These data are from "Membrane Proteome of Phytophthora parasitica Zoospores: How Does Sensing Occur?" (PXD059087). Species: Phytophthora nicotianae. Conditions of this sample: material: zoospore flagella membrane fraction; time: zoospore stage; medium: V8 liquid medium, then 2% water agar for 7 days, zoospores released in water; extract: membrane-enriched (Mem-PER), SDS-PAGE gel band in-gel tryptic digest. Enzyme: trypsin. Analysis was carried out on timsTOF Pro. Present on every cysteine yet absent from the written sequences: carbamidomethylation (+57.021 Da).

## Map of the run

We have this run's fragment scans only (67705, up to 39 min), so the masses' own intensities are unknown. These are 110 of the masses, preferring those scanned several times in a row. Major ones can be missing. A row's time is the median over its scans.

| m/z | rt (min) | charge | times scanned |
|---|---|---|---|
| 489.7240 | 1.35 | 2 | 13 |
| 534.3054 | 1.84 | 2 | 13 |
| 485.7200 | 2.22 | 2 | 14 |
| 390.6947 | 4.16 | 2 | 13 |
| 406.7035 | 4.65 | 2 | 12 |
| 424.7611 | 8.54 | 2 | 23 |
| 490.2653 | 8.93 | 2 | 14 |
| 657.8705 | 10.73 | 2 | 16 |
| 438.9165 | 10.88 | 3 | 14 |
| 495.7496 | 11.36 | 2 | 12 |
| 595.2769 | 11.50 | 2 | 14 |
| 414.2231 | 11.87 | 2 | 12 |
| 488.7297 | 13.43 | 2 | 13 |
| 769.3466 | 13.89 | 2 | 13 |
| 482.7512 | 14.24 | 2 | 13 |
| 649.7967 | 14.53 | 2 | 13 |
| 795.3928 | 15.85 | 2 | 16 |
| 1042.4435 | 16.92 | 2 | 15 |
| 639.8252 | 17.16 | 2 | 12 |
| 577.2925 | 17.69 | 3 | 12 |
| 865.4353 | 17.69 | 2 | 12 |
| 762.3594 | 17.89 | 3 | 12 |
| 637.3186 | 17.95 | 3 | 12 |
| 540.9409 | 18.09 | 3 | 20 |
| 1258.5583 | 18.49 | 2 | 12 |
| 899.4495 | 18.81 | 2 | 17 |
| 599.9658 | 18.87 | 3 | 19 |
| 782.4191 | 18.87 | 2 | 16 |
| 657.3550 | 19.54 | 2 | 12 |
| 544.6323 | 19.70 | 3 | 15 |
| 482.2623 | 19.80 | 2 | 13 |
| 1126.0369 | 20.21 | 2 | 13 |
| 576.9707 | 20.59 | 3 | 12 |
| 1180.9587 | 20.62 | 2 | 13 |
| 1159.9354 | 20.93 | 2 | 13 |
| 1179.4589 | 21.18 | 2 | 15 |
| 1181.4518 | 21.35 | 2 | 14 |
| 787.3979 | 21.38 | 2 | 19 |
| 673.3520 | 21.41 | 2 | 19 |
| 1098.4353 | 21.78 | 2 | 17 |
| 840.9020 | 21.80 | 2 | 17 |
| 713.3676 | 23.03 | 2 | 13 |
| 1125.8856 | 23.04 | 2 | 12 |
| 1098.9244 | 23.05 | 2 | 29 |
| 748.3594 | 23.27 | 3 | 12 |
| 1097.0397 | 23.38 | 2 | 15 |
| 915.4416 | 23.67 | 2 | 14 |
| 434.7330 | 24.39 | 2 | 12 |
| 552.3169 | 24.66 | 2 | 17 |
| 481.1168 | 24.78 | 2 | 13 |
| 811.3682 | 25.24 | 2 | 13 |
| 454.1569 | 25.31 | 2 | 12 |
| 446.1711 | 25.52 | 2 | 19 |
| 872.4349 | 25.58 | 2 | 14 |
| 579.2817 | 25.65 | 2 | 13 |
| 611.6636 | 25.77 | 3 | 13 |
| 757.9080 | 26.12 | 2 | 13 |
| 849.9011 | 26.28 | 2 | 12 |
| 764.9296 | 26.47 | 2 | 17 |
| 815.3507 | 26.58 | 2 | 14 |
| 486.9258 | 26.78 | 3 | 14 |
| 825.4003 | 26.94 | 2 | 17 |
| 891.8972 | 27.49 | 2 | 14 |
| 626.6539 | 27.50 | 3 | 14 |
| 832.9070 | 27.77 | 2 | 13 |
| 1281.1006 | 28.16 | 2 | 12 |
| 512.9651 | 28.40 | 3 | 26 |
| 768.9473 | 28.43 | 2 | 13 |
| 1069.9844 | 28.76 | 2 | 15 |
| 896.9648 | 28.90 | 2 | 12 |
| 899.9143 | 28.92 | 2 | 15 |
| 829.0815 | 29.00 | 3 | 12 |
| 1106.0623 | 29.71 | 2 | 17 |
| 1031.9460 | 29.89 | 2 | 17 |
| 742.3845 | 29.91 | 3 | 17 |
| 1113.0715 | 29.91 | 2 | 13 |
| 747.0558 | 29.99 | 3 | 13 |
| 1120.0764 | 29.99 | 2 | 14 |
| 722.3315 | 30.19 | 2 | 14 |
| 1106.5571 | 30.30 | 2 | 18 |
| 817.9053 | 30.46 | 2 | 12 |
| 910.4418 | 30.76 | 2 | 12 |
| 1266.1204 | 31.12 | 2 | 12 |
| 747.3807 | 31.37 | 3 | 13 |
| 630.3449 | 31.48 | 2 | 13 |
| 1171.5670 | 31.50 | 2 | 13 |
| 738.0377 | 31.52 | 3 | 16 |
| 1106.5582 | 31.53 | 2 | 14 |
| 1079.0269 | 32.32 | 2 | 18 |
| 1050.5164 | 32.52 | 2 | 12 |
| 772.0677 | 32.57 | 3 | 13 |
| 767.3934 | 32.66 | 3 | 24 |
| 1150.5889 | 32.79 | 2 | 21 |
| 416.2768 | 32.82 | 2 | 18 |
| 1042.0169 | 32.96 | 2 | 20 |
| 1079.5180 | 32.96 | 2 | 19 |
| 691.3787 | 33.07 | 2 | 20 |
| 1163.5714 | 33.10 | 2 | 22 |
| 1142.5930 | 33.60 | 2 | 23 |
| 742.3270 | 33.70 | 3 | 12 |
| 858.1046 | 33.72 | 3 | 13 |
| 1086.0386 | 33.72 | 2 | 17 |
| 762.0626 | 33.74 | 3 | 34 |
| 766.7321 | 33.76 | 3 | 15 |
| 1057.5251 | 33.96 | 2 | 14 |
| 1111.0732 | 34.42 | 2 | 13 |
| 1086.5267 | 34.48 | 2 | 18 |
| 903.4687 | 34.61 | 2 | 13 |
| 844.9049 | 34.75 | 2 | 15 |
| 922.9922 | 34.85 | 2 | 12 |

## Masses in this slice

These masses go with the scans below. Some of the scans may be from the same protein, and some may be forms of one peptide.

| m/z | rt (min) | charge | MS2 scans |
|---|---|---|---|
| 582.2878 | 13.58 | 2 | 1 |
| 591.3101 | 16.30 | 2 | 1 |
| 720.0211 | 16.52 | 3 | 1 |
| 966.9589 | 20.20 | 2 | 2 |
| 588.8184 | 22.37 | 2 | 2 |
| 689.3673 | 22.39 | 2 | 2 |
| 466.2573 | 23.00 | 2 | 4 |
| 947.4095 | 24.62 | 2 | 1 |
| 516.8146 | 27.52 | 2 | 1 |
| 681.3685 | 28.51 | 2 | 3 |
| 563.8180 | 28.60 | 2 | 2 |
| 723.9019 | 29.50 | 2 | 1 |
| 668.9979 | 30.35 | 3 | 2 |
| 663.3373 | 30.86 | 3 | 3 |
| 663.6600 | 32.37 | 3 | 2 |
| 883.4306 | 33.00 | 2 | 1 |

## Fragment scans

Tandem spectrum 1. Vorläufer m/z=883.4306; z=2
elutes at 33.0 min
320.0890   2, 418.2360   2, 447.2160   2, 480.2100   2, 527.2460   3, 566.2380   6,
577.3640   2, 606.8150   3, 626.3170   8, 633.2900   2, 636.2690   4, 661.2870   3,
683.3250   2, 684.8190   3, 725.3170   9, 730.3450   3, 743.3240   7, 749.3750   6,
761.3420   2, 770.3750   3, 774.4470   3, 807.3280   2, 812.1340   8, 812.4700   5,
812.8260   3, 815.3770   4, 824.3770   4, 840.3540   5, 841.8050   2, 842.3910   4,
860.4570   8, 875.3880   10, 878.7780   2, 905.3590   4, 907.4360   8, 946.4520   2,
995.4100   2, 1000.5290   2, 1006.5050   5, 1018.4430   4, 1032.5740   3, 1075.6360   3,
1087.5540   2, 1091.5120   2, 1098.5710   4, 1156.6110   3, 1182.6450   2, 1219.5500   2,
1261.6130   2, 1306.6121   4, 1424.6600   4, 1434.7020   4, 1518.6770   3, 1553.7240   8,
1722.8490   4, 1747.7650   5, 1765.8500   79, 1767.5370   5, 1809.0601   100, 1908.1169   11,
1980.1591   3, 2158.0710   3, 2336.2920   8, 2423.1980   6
Ions assigned:
y5: 566.2380
y8 +DII: 907.4360
y9 +V: 1006.5050
y13: 1424.6600
b6: 661.2870
precursor: 1765.8500
Proposed sequence: VLEGM(+15.99)DVVDIISSCGR, 90%
Source protein: peptidylprolyl isomerase (L917_07282, W2LBQ2)

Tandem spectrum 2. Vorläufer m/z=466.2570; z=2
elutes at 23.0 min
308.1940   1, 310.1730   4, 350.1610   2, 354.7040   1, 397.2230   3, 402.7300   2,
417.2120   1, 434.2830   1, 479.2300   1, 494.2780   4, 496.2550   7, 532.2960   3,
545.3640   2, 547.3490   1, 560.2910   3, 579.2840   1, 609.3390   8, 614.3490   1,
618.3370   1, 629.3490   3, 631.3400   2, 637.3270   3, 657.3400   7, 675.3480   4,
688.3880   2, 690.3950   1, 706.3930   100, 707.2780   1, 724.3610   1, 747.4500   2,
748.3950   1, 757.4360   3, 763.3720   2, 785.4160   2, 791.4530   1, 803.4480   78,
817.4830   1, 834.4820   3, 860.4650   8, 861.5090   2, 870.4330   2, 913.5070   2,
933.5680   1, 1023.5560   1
Ions assigned:
y2 +YK: 310.1730
y3 +W: 496.2550
y4 +L: 609.3390
y5 +P: 706.3930
y6 +P: 803.4480
y7 +G: 860.4650
y3-NH3: 479.2300
internal-PPL: 308.1940
internal-PLW: 397.2230
internal-PPLW: 494.2780
internal-PPLWY: 657.3400
Proposed sequence: AGPPLWYK, 99%
Source protein: peptidylprolyl isomerase (L917_07282, W2LBQ2)

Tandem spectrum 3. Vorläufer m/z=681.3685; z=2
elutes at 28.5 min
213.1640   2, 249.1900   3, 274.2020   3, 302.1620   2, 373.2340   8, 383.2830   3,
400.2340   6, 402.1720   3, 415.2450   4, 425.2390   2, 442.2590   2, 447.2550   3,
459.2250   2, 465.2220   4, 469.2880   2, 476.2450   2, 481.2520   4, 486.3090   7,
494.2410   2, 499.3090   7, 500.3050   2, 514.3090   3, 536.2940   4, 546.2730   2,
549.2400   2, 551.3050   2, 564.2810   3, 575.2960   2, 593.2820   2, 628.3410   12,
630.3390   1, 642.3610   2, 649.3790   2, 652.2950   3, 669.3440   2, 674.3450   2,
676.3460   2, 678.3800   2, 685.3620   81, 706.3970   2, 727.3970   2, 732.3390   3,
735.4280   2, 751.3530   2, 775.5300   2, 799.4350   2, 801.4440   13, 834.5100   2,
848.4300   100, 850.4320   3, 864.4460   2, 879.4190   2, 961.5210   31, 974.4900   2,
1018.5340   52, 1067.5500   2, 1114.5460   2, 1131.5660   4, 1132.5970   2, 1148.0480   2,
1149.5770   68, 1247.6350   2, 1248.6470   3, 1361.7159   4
Ions assigned:
y3 +QPR: 400.2340
y5 +EV: 628.3410
y6 +G: 685.3620
y7 +Y: 848.4300
y8 +L: 961.5210
y8^2+: 481.2520
y9 +G: 1018.5340
y10 +M: 1149.5770
y10^2+: 575.2960
y11 +V: 1248.6470
b2 +IV: 213.1640
b5 +MGL: 514.3090
y10-H2O: 1131.5660
internal-MGLY: 465.2220
Proposed sequence: IVMGLYGEVQPR, 99%
Source protein: peptidylprolyl isomerase (L917_07282, W2LBQ2)

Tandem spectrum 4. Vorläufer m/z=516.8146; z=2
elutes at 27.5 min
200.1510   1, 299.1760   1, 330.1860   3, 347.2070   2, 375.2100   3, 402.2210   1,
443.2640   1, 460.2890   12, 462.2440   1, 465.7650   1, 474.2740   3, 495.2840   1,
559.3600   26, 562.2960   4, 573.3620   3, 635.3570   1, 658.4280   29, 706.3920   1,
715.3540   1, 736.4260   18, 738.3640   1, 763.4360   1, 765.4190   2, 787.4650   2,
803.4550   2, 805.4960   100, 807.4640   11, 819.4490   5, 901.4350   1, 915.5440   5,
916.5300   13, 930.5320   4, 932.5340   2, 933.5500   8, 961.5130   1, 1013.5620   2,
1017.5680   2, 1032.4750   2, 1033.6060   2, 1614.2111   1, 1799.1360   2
Ions assigned:
y3 +TAR: 347.2070
y4 +I: 460.2890
y5 +V: 559.3600
y6 +V: 658.4280
y7 +F: 805.4960
y8 +Q: 933.5500
b3 +VQF: 375.2100
b4 +V: 474.2740
b7 +VIT: 787.4650
y4-NH3: 443.2640
y8-H2O: 915.5440
y8-NH3: 916.5300
Proposed sequence: VQFVVITAR, 99%
Source protein: Calpain-7 (AM587_10009739, A0A0W8DE80)

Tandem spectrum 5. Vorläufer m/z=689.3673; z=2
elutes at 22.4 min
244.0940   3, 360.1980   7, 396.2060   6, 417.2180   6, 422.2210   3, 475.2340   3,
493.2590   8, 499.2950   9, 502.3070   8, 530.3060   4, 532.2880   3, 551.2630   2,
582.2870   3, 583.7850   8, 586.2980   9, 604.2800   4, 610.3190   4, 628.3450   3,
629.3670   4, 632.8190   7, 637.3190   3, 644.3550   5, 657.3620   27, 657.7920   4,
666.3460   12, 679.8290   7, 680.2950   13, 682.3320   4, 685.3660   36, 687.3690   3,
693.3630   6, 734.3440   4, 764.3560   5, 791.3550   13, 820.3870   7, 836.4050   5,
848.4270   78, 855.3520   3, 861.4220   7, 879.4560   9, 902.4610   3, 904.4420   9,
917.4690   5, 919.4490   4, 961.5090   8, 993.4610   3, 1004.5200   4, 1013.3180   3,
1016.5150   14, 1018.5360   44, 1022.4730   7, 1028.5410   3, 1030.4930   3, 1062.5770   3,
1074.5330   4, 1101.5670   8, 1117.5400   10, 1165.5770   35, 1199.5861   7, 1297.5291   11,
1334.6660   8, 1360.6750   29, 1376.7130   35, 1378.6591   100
Against scan 3, the neutral mass is about 16.00 Da heavier. The peaks in common include scan 3's y5, y6, y7, y8 and y9. Moved by the same mass: scan 3's b5 to 530.3060, y10 to 1165.5770.
Ions assigned:
y4: 499.2950
y5 +E: 628.3450
y6 +G: 685.3660
y7 +Y: 848.4270
y8 +L: 961.5090
y9 +G: 1018.5360
y10 +M(+15.99): 1165.5770
y11^2+ +V: 632.8190
b3 +IVM(+15.99): 360.1980
b4 +G: 417.2180
b5 +L: 530.3060
b6 +Y: 693.3630
y5-H2O: 610.3190
y10-CH4SO: 1101.5670
b6-CH4SO: 629.3670
b8-H2O: 861.4220
a5: 502.3070
precursor-CH4SO^2+: 657.3620
Proposed sequence: IVM(+15.99)GLYGEVQPR, 99%
Source protein: peptidylprolyl isomerase (L917_07282, W2LBQ2)

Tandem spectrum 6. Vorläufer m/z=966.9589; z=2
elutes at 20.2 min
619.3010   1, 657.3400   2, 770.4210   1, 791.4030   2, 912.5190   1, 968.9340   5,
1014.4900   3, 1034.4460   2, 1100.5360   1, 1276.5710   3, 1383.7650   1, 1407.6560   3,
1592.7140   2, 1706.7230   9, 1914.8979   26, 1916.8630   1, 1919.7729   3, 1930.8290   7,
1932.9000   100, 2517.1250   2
Ions assigned:
y10: 1034.4460
y12 +LE: 1276.5710
y15 +CGV: 1592.7140
y16 +N: 1706.7230
b6: 657.3400
b7 +L: 770.4210
b9 +ED: 1014.4900
precursor: 1932.9000
Proposed sequence: IINCGVLEDQSGAADKNE, 90%
Source protein: peptidylprolyl isomerase (L917_07282, W2LBQ2)

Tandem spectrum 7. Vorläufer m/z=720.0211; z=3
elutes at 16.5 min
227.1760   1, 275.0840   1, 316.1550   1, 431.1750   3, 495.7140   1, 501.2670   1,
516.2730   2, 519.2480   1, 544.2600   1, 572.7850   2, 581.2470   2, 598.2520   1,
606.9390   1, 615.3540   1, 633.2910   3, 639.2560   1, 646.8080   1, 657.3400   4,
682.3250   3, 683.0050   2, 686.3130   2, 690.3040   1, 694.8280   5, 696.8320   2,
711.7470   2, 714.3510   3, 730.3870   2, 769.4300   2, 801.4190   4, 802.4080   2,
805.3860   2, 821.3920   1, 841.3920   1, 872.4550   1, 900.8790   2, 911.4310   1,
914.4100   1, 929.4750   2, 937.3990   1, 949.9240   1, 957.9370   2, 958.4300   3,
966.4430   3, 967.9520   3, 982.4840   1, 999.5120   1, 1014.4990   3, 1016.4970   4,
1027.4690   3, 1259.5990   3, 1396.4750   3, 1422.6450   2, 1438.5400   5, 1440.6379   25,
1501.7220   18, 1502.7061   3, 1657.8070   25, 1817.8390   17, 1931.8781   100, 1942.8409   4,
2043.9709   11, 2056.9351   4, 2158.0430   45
Relative to scan 6, the neutral mass is about 225.14 Da heavier. Shared peaks include scan 6's b6 and b9. Shifted by that mass: scan 6's y10 to 1259.5990 (y12 here), y12 to 1501.7220 (y14 here), y15 to 1817.8390 (y17 here), y16 to 1931.8781 (y18 here).
Ions assigned:
y5: 615.3540
y6 +D: 730.3870
y7 +A: 801.4190
y8 +A: 872.4550
y9 +G: 929.4750
y10 +S: 1016.4970
y11^2+ +Q: 572.7850
y12 +D: 1259.5990
y13^2+ +E: 694.8280
y14 +L: 1501.7220
y16 +GV: 1657.8070
y17 +C: 1817.8390
y18 +N: 1931.8781
y18^2+: 966.4430
y19^3+ +I: 682.3250
b2 +II: 227.1760
b6: 657.3400
b9 +LED: 1014.4990
b18^2+: 957.9370
y13-NH3^2+: 686.3130
precursor-NH3^3+: 714.3510
precursor: 2158.0430
internal-NC: 275.0840
internal-NCGV: 431.1750
Proposed sequence: IINCGVLEDQSGAADKNEPK, 99%
Source protein: peptidylprolyl isomerase (L917_07282, W2LBQ2)

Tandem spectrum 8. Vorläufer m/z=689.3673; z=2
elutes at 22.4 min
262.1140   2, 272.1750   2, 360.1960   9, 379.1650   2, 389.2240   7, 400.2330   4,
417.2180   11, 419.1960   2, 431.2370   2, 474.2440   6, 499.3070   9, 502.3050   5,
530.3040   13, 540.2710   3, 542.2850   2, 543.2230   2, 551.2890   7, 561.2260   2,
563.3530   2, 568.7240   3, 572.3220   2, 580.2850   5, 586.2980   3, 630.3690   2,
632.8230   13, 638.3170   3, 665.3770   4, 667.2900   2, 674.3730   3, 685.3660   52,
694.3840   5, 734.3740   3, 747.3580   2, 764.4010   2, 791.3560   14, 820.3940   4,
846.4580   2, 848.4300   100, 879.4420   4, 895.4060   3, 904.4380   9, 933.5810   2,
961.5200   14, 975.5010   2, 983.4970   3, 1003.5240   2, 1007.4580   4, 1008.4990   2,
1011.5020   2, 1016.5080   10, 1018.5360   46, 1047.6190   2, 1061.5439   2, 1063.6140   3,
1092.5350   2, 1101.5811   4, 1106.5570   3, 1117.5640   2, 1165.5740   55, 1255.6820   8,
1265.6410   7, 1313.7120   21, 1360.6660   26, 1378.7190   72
The same precursor as scan 5 and at about the same time. Shared peaks include that scan's b5, y4, y6, y7, y8, y9, y10 and y11^2+.
Ions assigned:
y2 +PR: 272.1750
y3 +Q: 400.2330
y4 +V: 499.3070
y6 +GE: 685.3660
y7 +Y: 848.4300
y8 +L: 961.5200
y9 +G: 1018.5360
y10 +M(+15.99): 1165.5740
y11^2+ +V: 632.8230
b3 +IVM(+15.99): 360.1960
b4 +G: 417.2180
b5 +L: 530.3040
b8 +YGE: 879.4420
b10 +VQ: 1106.5570
y10-CH4SO: 1101.5811
a4: 389.2240
a5: 502.3050
Proposed sequence: IVM(+15.99)GLYGEVQPR, 99%
Source protein: peptidylprolyl isomerase (L917_07282, W2LBQ2)

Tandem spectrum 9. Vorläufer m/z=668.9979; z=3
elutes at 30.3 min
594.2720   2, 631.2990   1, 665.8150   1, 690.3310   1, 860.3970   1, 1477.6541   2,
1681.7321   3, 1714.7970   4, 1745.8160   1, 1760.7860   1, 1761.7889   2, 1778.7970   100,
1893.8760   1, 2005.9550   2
Ions assigned:
y7: 860.3970
y12^2+: 665.8150
y13 +M(+15.99): 1477.6541
y15 +GF: 1681.7321
y16 +P: 1778.7970
y17^3+ +I: 631.2990
y16-CH4SO: 1714.7970
y16-H2O: 1760.7860
y16-NH3: 1761.7889
internal-PGFM(+15.99)IQ: 690.3310
Proposed sequence: IIPGFM(+15.99)IQGGDFTQHN(+0.98)GR, 60% or IIPGFM(+15.99)IQGGDFTQ(+0.98)HNGR, 15%
The doubt is over which residue is modified.
Source protein: peptidylprolyl isomerase (L917_07282, W2LBQ2), if the peptide is right

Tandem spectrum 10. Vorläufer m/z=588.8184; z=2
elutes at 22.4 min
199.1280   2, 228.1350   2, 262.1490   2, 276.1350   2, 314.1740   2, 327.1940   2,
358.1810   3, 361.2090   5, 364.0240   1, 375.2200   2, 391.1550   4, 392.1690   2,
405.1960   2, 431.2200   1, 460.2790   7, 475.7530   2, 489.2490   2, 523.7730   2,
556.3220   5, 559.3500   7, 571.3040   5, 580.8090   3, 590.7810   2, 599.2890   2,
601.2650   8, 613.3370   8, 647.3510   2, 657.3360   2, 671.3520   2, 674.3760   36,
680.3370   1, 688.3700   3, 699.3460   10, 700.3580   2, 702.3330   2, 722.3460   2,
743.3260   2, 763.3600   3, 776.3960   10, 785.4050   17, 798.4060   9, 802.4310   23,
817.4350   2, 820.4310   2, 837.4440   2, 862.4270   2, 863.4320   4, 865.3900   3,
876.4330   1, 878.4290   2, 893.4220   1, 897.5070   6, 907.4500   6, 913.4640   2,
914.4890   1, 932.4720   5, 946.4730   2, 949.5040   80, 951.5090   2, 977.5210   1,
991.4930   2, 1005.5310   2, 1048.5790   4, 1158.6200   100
Ions assigned:
y3 +VDK: 361.2090
y4 +V: 460.2790
y5 +V: 559.3500
y6 +D: 674.3760
y7 +Q: 802.4310
y8 +F: 949.5040
y9 +V: 1048.5790
b2 +QV: 228.1350
y7-NH3: 785.4050
y8-NH3: 932.4720
b3-NH3: 358.1810
b5-NH3: 601.2650
b6-H2O: 699.3460
b7-H2O: 798.4060
internal-FQ: 276.1350
internal-DVV: 314.1740
Proposed sequence: QVFQDVVVDK, 99%
Source protein: Ubiquitin carboxyl-terminal hydrolase (L917_07560, W2LCX1)

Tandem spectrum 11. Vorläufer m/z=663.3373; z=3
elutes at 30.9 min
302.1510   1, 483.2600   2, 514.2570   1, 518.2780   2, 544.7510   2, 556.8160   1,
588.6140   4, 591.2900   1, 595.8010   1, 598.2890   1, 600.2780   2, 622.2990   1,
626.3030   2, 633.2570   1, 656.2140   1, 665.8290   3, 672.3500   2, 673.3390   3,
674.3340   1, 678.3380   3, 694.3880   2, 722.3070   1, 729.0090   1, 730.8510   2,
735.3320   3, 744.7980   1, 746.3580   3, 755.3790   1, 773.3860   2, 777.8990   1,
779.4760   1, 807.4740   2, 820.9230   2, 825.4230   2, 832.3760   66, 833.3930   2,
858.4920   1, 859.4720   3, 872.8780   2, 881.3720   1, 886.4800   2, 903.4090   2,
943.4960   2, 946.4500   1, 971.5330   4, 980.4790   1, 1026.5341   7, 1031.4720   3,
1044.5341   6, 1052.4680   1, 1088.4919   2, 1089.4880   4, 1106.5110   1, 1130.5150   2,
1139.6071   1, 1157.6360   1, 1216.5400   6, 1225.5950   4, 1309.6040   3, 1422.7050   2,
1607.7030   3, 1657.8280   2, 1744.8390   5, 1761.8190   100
Ions assigned: none
Proposed sequence: none found

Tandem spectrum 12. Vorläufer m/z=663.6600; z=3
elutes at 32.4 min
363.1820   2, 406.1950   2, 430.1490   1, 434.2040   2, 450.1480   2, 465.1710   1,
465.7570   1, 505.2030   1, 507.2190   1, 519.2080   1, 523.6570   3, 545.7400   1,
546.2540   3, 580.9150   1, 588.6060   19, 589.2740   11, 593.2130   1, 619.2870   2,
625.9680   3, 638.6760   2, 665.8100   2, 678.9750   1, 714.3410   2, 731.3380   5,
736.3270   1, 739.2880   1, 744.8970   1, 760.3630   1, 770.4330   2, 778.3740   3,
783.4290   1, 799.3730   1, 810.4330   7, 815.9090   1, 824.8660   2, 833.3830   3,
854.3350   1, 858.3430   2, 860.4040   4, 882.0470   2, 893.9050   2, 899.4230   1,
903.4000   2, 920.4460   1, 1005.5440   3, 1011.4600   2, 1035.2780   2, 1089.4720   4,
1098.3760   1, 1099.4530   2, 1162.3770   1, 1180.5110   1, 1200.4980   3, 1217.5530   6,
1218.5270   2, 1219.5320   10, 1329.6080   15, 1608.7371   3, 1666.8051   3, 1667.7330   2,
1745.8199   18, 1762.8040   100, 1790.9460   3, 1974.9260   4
Ions assigned:
y7: 860.4040
y10 +GGD: 1089.4720
y11 +Q: 1217.5530
y12^2+ +I: 665.8100
y13^2+ +M: 731.3380
y14 +F: 1608.7371
y15^2+ +G: 833.3830
y16 +P: 1762.8040
y17^3+ +I: 625.9680
y11-NH3: 1200.4980
y15-NH3^2+: 824.8660
b17-NH3^2+: 899.4230
Proposed sequence: IIPGFMIQGGDFTQHN(+0.98)GR, 65% or IIPGFMIQGGDFTQ(+0.98)HNGR, 15%
The doubt is over which residue is modified.
Source protein: peptidylprolyl isomerase (L917_07282, W2LBQ2), if the peptide is right

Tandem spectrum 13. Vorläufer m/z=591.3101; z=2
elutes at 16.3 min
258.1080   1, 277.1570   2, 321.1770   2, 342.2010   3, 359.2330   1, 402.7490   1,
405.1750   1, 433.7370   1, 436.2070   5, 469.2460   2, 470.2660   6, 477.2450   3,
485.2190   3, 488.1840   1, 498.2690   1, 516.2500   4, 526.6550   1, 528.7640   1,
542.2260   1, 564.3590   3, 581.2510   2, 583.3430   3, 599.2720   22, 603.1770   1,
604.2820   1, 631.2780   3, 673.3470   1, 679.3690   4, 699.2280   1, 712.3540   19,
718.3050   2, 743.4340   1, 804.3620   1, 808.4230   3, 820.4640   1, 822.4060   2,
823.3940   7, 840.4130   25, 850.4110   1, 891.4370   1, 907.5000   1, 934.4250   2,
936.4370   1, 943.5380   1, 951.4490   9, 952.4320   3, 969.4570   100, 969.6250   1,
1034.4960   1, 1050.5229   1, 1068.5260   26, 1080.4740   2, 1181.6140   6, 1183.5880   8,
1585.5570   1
Ions assigned:
y3 +SSK: 321.1770
y4 +D: 436.2070
y5 +Y: 599.2720
y6 +L: 712.3540
y7 +Q: 840.4130
y8 +E: 969.4570
y9 +V: 1068.5260
b3 +IVE: 342.2010
b4 +Q: 470.2660
b5 +L: 583.3430
y5-H2O: 581.2510
y7-H2O: 822.4060
y7-NH3: 823.3940
y8-H2O: 951.4490
y8-NH3: 952.4320
y9-H2O: 1050.5229
precursor: 1181.6140
internal-EQ: 258.1080
internal-LY: 277.1570
Proposed sequence: IVEQLYDSSK, 99%
Source protein: Calpain-7 (AM587_10009739, A0A0W8DE80)

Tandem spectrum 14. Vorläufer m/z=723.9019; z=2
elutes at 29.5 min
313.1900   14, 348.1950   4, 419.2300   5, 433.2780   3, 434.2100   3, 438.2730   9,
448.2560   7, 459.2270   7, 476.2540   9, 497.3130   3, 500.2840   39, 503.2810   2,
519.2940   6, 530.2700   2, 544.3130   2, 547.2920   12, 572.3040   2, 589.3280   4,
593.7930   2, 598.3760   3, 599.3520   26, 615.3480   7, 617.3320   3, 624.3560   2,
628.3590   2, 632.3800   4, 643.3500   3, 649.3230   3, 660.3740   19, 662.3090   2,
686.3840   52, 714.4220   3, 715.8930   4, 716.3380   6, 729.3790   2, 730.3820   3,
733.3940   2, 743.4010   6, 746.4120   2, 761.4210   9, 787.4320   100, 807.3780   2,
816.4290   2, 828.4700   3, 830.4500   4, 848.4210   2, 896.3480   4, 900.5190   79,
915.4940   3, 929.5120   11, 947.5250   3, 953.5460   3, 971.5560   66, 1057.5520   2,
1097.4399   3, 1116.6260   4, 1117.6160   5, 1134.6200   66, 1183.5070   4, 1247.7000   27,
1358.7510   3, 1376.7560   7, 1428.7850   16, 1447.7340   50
Ions assigned:
y4: 500.2840
y5 +V: 599.3520
y6 +S: 686.3840
y7 +T: 787.4320
y8 +L: 900.5190
y9 +A: 971.5560
y10 +Y: 1134.6200
y11 +L: 1247.7000
y11^2+: 624.3560
b3 +AQL: 313.1900
b4 +Y: 476.2540
b5 +A: 547.2920
b6 +L: 660.3740
b7 +T: 761.4210
b9 +SV: 947.5250
y9-H2O: 953.5460
y11-H2O^2+: 615.3480
y12-NH3: 1358.7510
b4-NH3: 459.2270
b5-NH3: 530.2700
b6-NH3: 643.3500
b8-H2O: 830.4500
b9-H2O: 929.5120
a4: 448.2560
a5: 519.2940
a6: 632.3800
internal-LYA: 348.1950
Proposed sequence: AQLYALTSVPVER, 99%
Source protein: Ubiquitin carboxyl-terminal hydrolase (L917_07560, W2LCX1)

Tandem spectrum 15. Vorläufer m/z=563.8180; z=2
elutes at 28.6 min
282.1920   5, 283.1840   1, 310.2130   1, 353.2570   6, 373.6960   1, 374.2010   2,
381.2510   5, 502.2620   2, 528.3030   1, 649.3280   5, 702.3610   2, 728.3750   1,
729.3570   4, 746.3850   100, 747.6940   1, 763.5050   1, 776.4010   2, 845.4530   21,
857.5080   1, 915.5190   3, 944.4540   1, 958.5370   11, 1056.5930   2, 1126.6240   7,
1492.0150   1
Ions assigned:
y4: 502.2620
y5 +F: 649.3280
y6 +P: 746.3850
y6^2+: 373.6960
y7 +V: 845.4530
y8 +L: 958.5370
y9^2+ +P: 528.3030
b4: 381.2510
y6-H2O: 728.3750
y6-NH3: 729.3570
a4: 353.2570
precursor: 1126.6240
internal-PLV: 310.2130
Proposed sequence: APLVPFETPR, 99%
Source protein: Calpain-7 (AM587_10009739, A0A0W8DE80)

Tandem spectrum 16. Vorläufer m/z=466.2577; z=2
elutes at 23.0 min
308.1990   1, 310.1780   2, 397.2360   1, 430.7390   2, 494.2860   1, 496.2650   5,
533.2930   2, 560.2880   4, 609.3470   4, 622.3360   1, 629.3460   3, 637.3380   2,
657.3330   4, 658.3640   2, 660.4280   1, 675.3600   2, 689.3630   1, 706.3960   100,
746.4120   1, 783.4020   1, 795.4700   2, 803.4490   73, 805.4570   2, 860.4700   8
Same precursor as scan 2 and at about the same time. Shared peaks include scan 2's y2, y4, y5, y6 and y7.
Ions assigned:
y2 +YK: 310.1780
y4 +LW: 609.3470
y5 +P: 706.3960
y6 +P: 803.4490
y7 +G: 860.4700
y7^2+: 430.7390
b6: 622.3360
y5-NH3: 689.3630
internal-PPL: 308.1990
internal-PLWY: 560.2880
Proposed sequence: AGPPLWYK, 99%
Source protein: peptidylprolyl isomerase (L917_07282, W2LBQ2)

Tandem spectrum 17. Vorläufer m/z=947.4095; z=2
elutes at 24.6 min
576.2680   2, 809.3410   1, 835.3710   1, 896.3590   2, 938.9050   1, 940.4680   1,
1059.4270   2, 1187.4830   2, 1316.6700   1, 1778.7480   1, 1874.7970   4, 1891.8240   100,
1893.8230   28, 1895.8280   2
Ions assigned:
y8: 896.3590
y9 +Y: 1059.4270
y10 +Q: 1187.4830
y14^2+: 809.3410
b5: 576.2680
b7 +MQ: 835.3710
Proposed sequence: FEDLAMQYSDCNSGTR, 90%
Source protein: Peptidyl-prolyl cis-trans isomerase (L914_09847, W2IWS0)

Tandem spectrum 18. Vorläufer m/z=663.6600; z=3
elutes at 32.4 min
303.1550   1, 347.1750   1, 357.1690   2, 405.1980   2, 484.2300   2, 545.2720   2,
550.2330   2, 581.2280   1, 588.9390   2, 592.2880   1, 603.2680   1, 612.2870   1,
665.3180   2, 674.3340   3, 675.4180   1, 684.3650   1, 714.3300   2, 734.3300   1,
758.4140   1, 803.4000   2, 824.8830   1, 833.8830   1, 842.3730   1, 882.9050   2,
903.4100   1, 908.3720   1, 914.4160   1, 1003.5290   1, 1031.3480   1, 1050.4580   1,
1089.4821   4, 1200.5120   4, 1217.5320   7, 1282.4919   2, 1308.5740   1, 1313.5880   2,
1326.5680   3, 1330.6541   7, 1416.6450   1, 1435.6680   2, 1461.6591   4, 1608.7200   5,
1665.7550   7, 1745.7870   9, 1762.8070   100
Ions assigned:
y4: 484.2300
y5 +Q: 612.2870
y6^2+ +T: 357.1690
y10: 1089.4821
y11 +Q: 1217.5320
y13 +MI: 1461.6591
y14 +F: 1608.7200
y15 +G: 1665.7550
y16 +P: 1762.8070
y11-NH3: 1200.5120
y12-NH3: 1313.5880
y16-NH3: 1745.7870
internal-PGFMIQ: 674.3340
Proposed sequence: IIPGFMIQGGDFTQHN(+0.98)GR, 95%
Source protein: peptidylprolyl isomerase (L917_07282, W2LBQ2)

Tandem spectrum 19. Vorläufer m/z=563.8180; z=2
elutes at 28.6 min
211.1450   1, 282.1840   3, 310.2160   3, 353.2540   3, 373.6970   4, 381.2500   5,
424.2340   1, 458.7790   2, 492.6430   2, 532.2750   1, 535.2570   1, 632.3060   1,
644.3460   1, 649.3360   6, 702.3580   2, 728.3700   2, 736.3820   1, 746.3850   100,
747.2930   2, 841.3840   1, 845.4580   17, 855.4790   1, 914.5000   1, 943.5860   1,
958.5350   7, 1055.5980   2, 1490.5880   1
Same precursor as scan 15 and at about the same time. Recurring here: scan 15's b4, y5, y6, y6^2+, y7 and y8.
Ions assigned:
y5: 649.3360
y6 +P: 746.3850
y6^2+: 373.6970
y7 +V: 845.4580
y8 +L: 958.5350
y9 +P: 1055.5980
b3 +APL: 282.1840
b4 +V: 381.2500
b8: 855.4790
y5-NH3: 632.3060
y6-H2O: 728.3700
a4: 353.2540
internal-PL: 211.1450
internal-PLV: 310.2160
Proposed sequence: APLVPFETPR, 99%
Source protein: Calpain-7 (AM587_10009739, A0A0W8DE80)

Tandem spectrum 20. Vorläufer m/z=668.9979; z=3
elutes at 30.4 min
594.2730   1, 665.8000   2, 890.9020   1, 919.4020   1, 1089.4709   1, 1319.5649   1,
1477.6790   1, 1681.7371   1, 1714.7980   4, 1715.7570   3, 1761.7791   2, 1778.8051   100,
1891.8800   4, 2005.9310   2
Against scan 18, this peptide measures about 16.01 Da heavier. Recurring here: scan 18's y10. Moved by the same mass: that scan's y15 to 1681.7371, y16 to 1778.8051.
Ions assigned:
y10: 1089.4709
y15: 1681.7371
y16 +P: 1778.8051
y17 +I: 1891.8800
y16-CH4SO: 1714.7980
y16-NH3: 1761.7791
Proposed sequence: IIPGFM(+15.99)IQGGDFTQHN(+0.98)GR, 55% or IIPGFM(+15.99)IQGGDFTQ(+0.98)HNGR, 15% or IIP(+15.99)GFMIQGGDFTQHN(+0.98)GR, 10%
The doubt is over which residue is modified.
Source protein: peptidylprolyl isomerase (L917_07282, W2LBQ2), if the peptide is right

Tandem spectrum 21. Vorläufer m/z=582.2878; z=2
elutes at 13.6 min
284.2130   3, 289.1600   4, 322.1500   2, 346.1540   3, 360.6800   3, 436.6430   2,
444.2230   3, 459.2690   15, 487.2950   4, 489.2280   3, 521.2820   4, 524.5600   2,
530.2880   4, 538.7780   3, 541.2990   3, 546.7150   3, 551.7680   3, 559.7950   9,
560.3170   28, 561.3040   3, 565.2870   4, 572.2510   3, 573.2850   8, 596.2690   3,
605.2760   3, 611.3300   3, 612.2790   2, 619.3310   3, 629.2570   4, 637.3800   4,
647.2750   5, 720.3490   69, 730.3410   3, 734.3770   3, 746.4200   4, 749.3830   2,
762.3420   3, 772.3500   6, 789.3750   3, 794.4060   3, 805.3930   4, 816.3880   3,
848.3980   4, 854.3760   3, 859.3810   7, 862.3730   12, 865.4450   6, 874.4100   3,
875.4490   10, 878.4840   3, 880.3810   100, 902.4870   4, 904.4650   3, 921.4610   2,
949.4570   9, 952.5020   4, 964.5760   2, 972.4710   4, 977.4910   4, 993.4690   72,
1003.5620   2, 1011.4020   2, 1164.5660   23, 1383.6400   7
Ions assigned:
y2 +NR: 289.1600
y4 +GI: 459.2690
y5 +T: 560.3170
y6 +C: 720.3490
y6^2+: 360.6800
y7 +C: 880.3810
y8 +I: 993.4690
b4: 444.2230
b7 +CTG: 762.3420
y7-H2O: 862.3730
precursor-H2O^2+: 573.2850
Proposed sequence: AVICCTGINR, 99%
Source protein: Calpain-7 (AM587_10009739, A0A0W8DE80)

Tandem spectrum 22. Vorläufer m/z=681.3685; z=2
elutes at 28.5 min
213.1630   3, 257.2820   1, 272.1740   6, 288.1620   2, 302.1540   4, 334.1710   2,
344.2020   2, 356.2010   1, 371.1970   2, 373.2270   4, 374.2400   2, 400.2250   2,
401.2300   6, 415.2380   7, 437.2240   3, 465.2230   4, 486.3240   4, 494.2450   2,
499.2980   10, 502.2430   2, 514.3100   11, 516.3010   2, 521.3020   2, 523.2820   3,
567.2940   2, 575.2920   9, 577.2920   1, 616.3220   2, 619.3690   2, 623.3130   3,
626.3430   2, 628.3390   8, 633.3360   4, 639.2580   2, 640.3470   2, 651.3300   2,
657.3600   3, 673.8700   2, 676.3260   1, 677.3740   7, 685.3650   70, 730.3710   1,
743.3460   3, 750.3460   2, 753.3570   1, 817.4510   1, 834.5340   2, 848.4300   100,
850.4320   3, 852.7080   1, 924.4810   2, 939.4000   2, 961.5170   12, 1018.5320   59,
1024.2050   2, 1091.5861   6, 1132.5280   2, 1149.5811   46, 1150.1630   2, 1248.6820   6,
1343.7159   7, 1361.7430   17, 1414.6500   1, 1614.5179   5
Same precursor as scan 3 and at about the same time. The peaks in common include that scan's y3, y5, y6, y7, y8, y9, y10 and y10^2+.
Ions assigned:
y2 +PR: 272.1740
y3 +Q: 400.2250
y4 +V: 499.2980
y5 +E: 628.3390
y6 +G: 685.3650
y7 +Y: 848.4300
y8 +L: 961.5170
y9 +G: 1018.5320
y10 +M: 1149.5811
y10^2+: 575.2920
b2 +IV: 213.1630
b3 +M: 344.2020
b5 +GL: 514.3100
b6 +Y: 677.3740
y11-NH3^2+: 616.3220
internal-MGL: 302.1540
Proposed sequence: IVMGLYGEVQPR, 99%
Source protein: peptidylprolyl isomerase (L917_07282, W2LBQ2)

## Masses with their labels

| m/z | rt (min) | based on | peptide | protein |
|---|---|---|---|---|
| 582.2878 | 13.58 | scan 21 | AVICCTGINR | Calpain-7 (A0A0W8DE80) |
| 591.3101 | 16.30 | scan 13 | IVEQLYDSSK | Calpain-7 (A0A0W8DE80) |
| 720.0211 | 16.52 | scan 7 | IINCGVLEDQSGAADKNEPK | peptidylprolyl isomerase (W2LBQ2) |
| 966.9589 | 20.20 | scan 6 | IINCGVLEDQSGAADKNE | peptidylprolyl isomerase (W2LBQ2) |
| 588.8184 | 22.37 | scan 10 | QVFQDVVVDK | Ubiquitin carboxyl-terminal hydrolase (W2LCX1) |
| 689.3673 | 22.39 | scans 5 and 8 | IVM(+15.99)GLYGEVQPR | peptidylprolyl isomerase (W2LBQ2) |
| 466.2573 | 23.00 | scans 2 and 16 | AGPPLWYK | peptidylprolyl isomerase (W2LBQ2) |
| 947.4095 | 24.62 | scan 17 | FEDLAMQYSDCNSGTR | Peptidyl-prolyl cis-trans isomerase (W2IWS0) |
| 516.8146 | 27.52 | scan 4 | VQFVVITAR | Calpain-7 (A0A0W8DE80) |
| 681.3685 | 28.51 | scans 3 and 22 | IVMGLYGEVQPR | peptidylprolyl isomerase (W2LBQ2) |
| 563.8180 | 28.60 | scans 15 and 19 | APLVPFETPR | Calpain-7 (A0A0W8DE80) |
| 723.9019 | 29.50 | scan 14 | AQLYALTSVPVER | Ubiquitin carboxyl-terminal hydrolase (W2LCX1) |
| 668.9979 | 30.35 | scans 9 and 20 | IIPGFM(+15.99)IQGGDFTQHN(+0.98)GR (uncertain) | peptidylprolyl isomerase (W2LBQ2), if the peptide is right |
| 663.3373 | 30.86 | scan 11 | unknown | - |
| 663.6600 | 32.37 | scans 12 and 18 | IIPGFMIQGGDFTQHN(+0.98)GR | peptidylprolyl isomerase (W2LBQ2) |
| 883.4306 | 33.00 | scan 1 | VLEGM(+15.99)DVVDIISSCGR | peptidylprolyl isomerase (W2LBQ2) |

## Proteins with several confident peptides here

- Scans 1, 2, 3, 5, 6, 7, 8, 16, 18 and 22: 6 peptides of peptidylprolyl isomerase (L917_07282, W2LBQ2). These scans cover residues 112-123, 141-148, 155-172, 231-246 and 257-276 of its 334 residues. Scans 9, 12 and 20 may belong here too.
- Scans 4, 13, 15, 19 and 21: 4 peptides of Calpain-7 (AM587_10009739, A0A0W8DE80). These scans cover residues 315-324, 510-519 and 599-617 of its 1231 residues.
- Scans 10 and 14: 2 peptides of Ubiquitin carboxyl-terminal hydrolase (L917_07560, W2LCX1). These scans cover residues 12-21 and 30-42 of its 504 residues.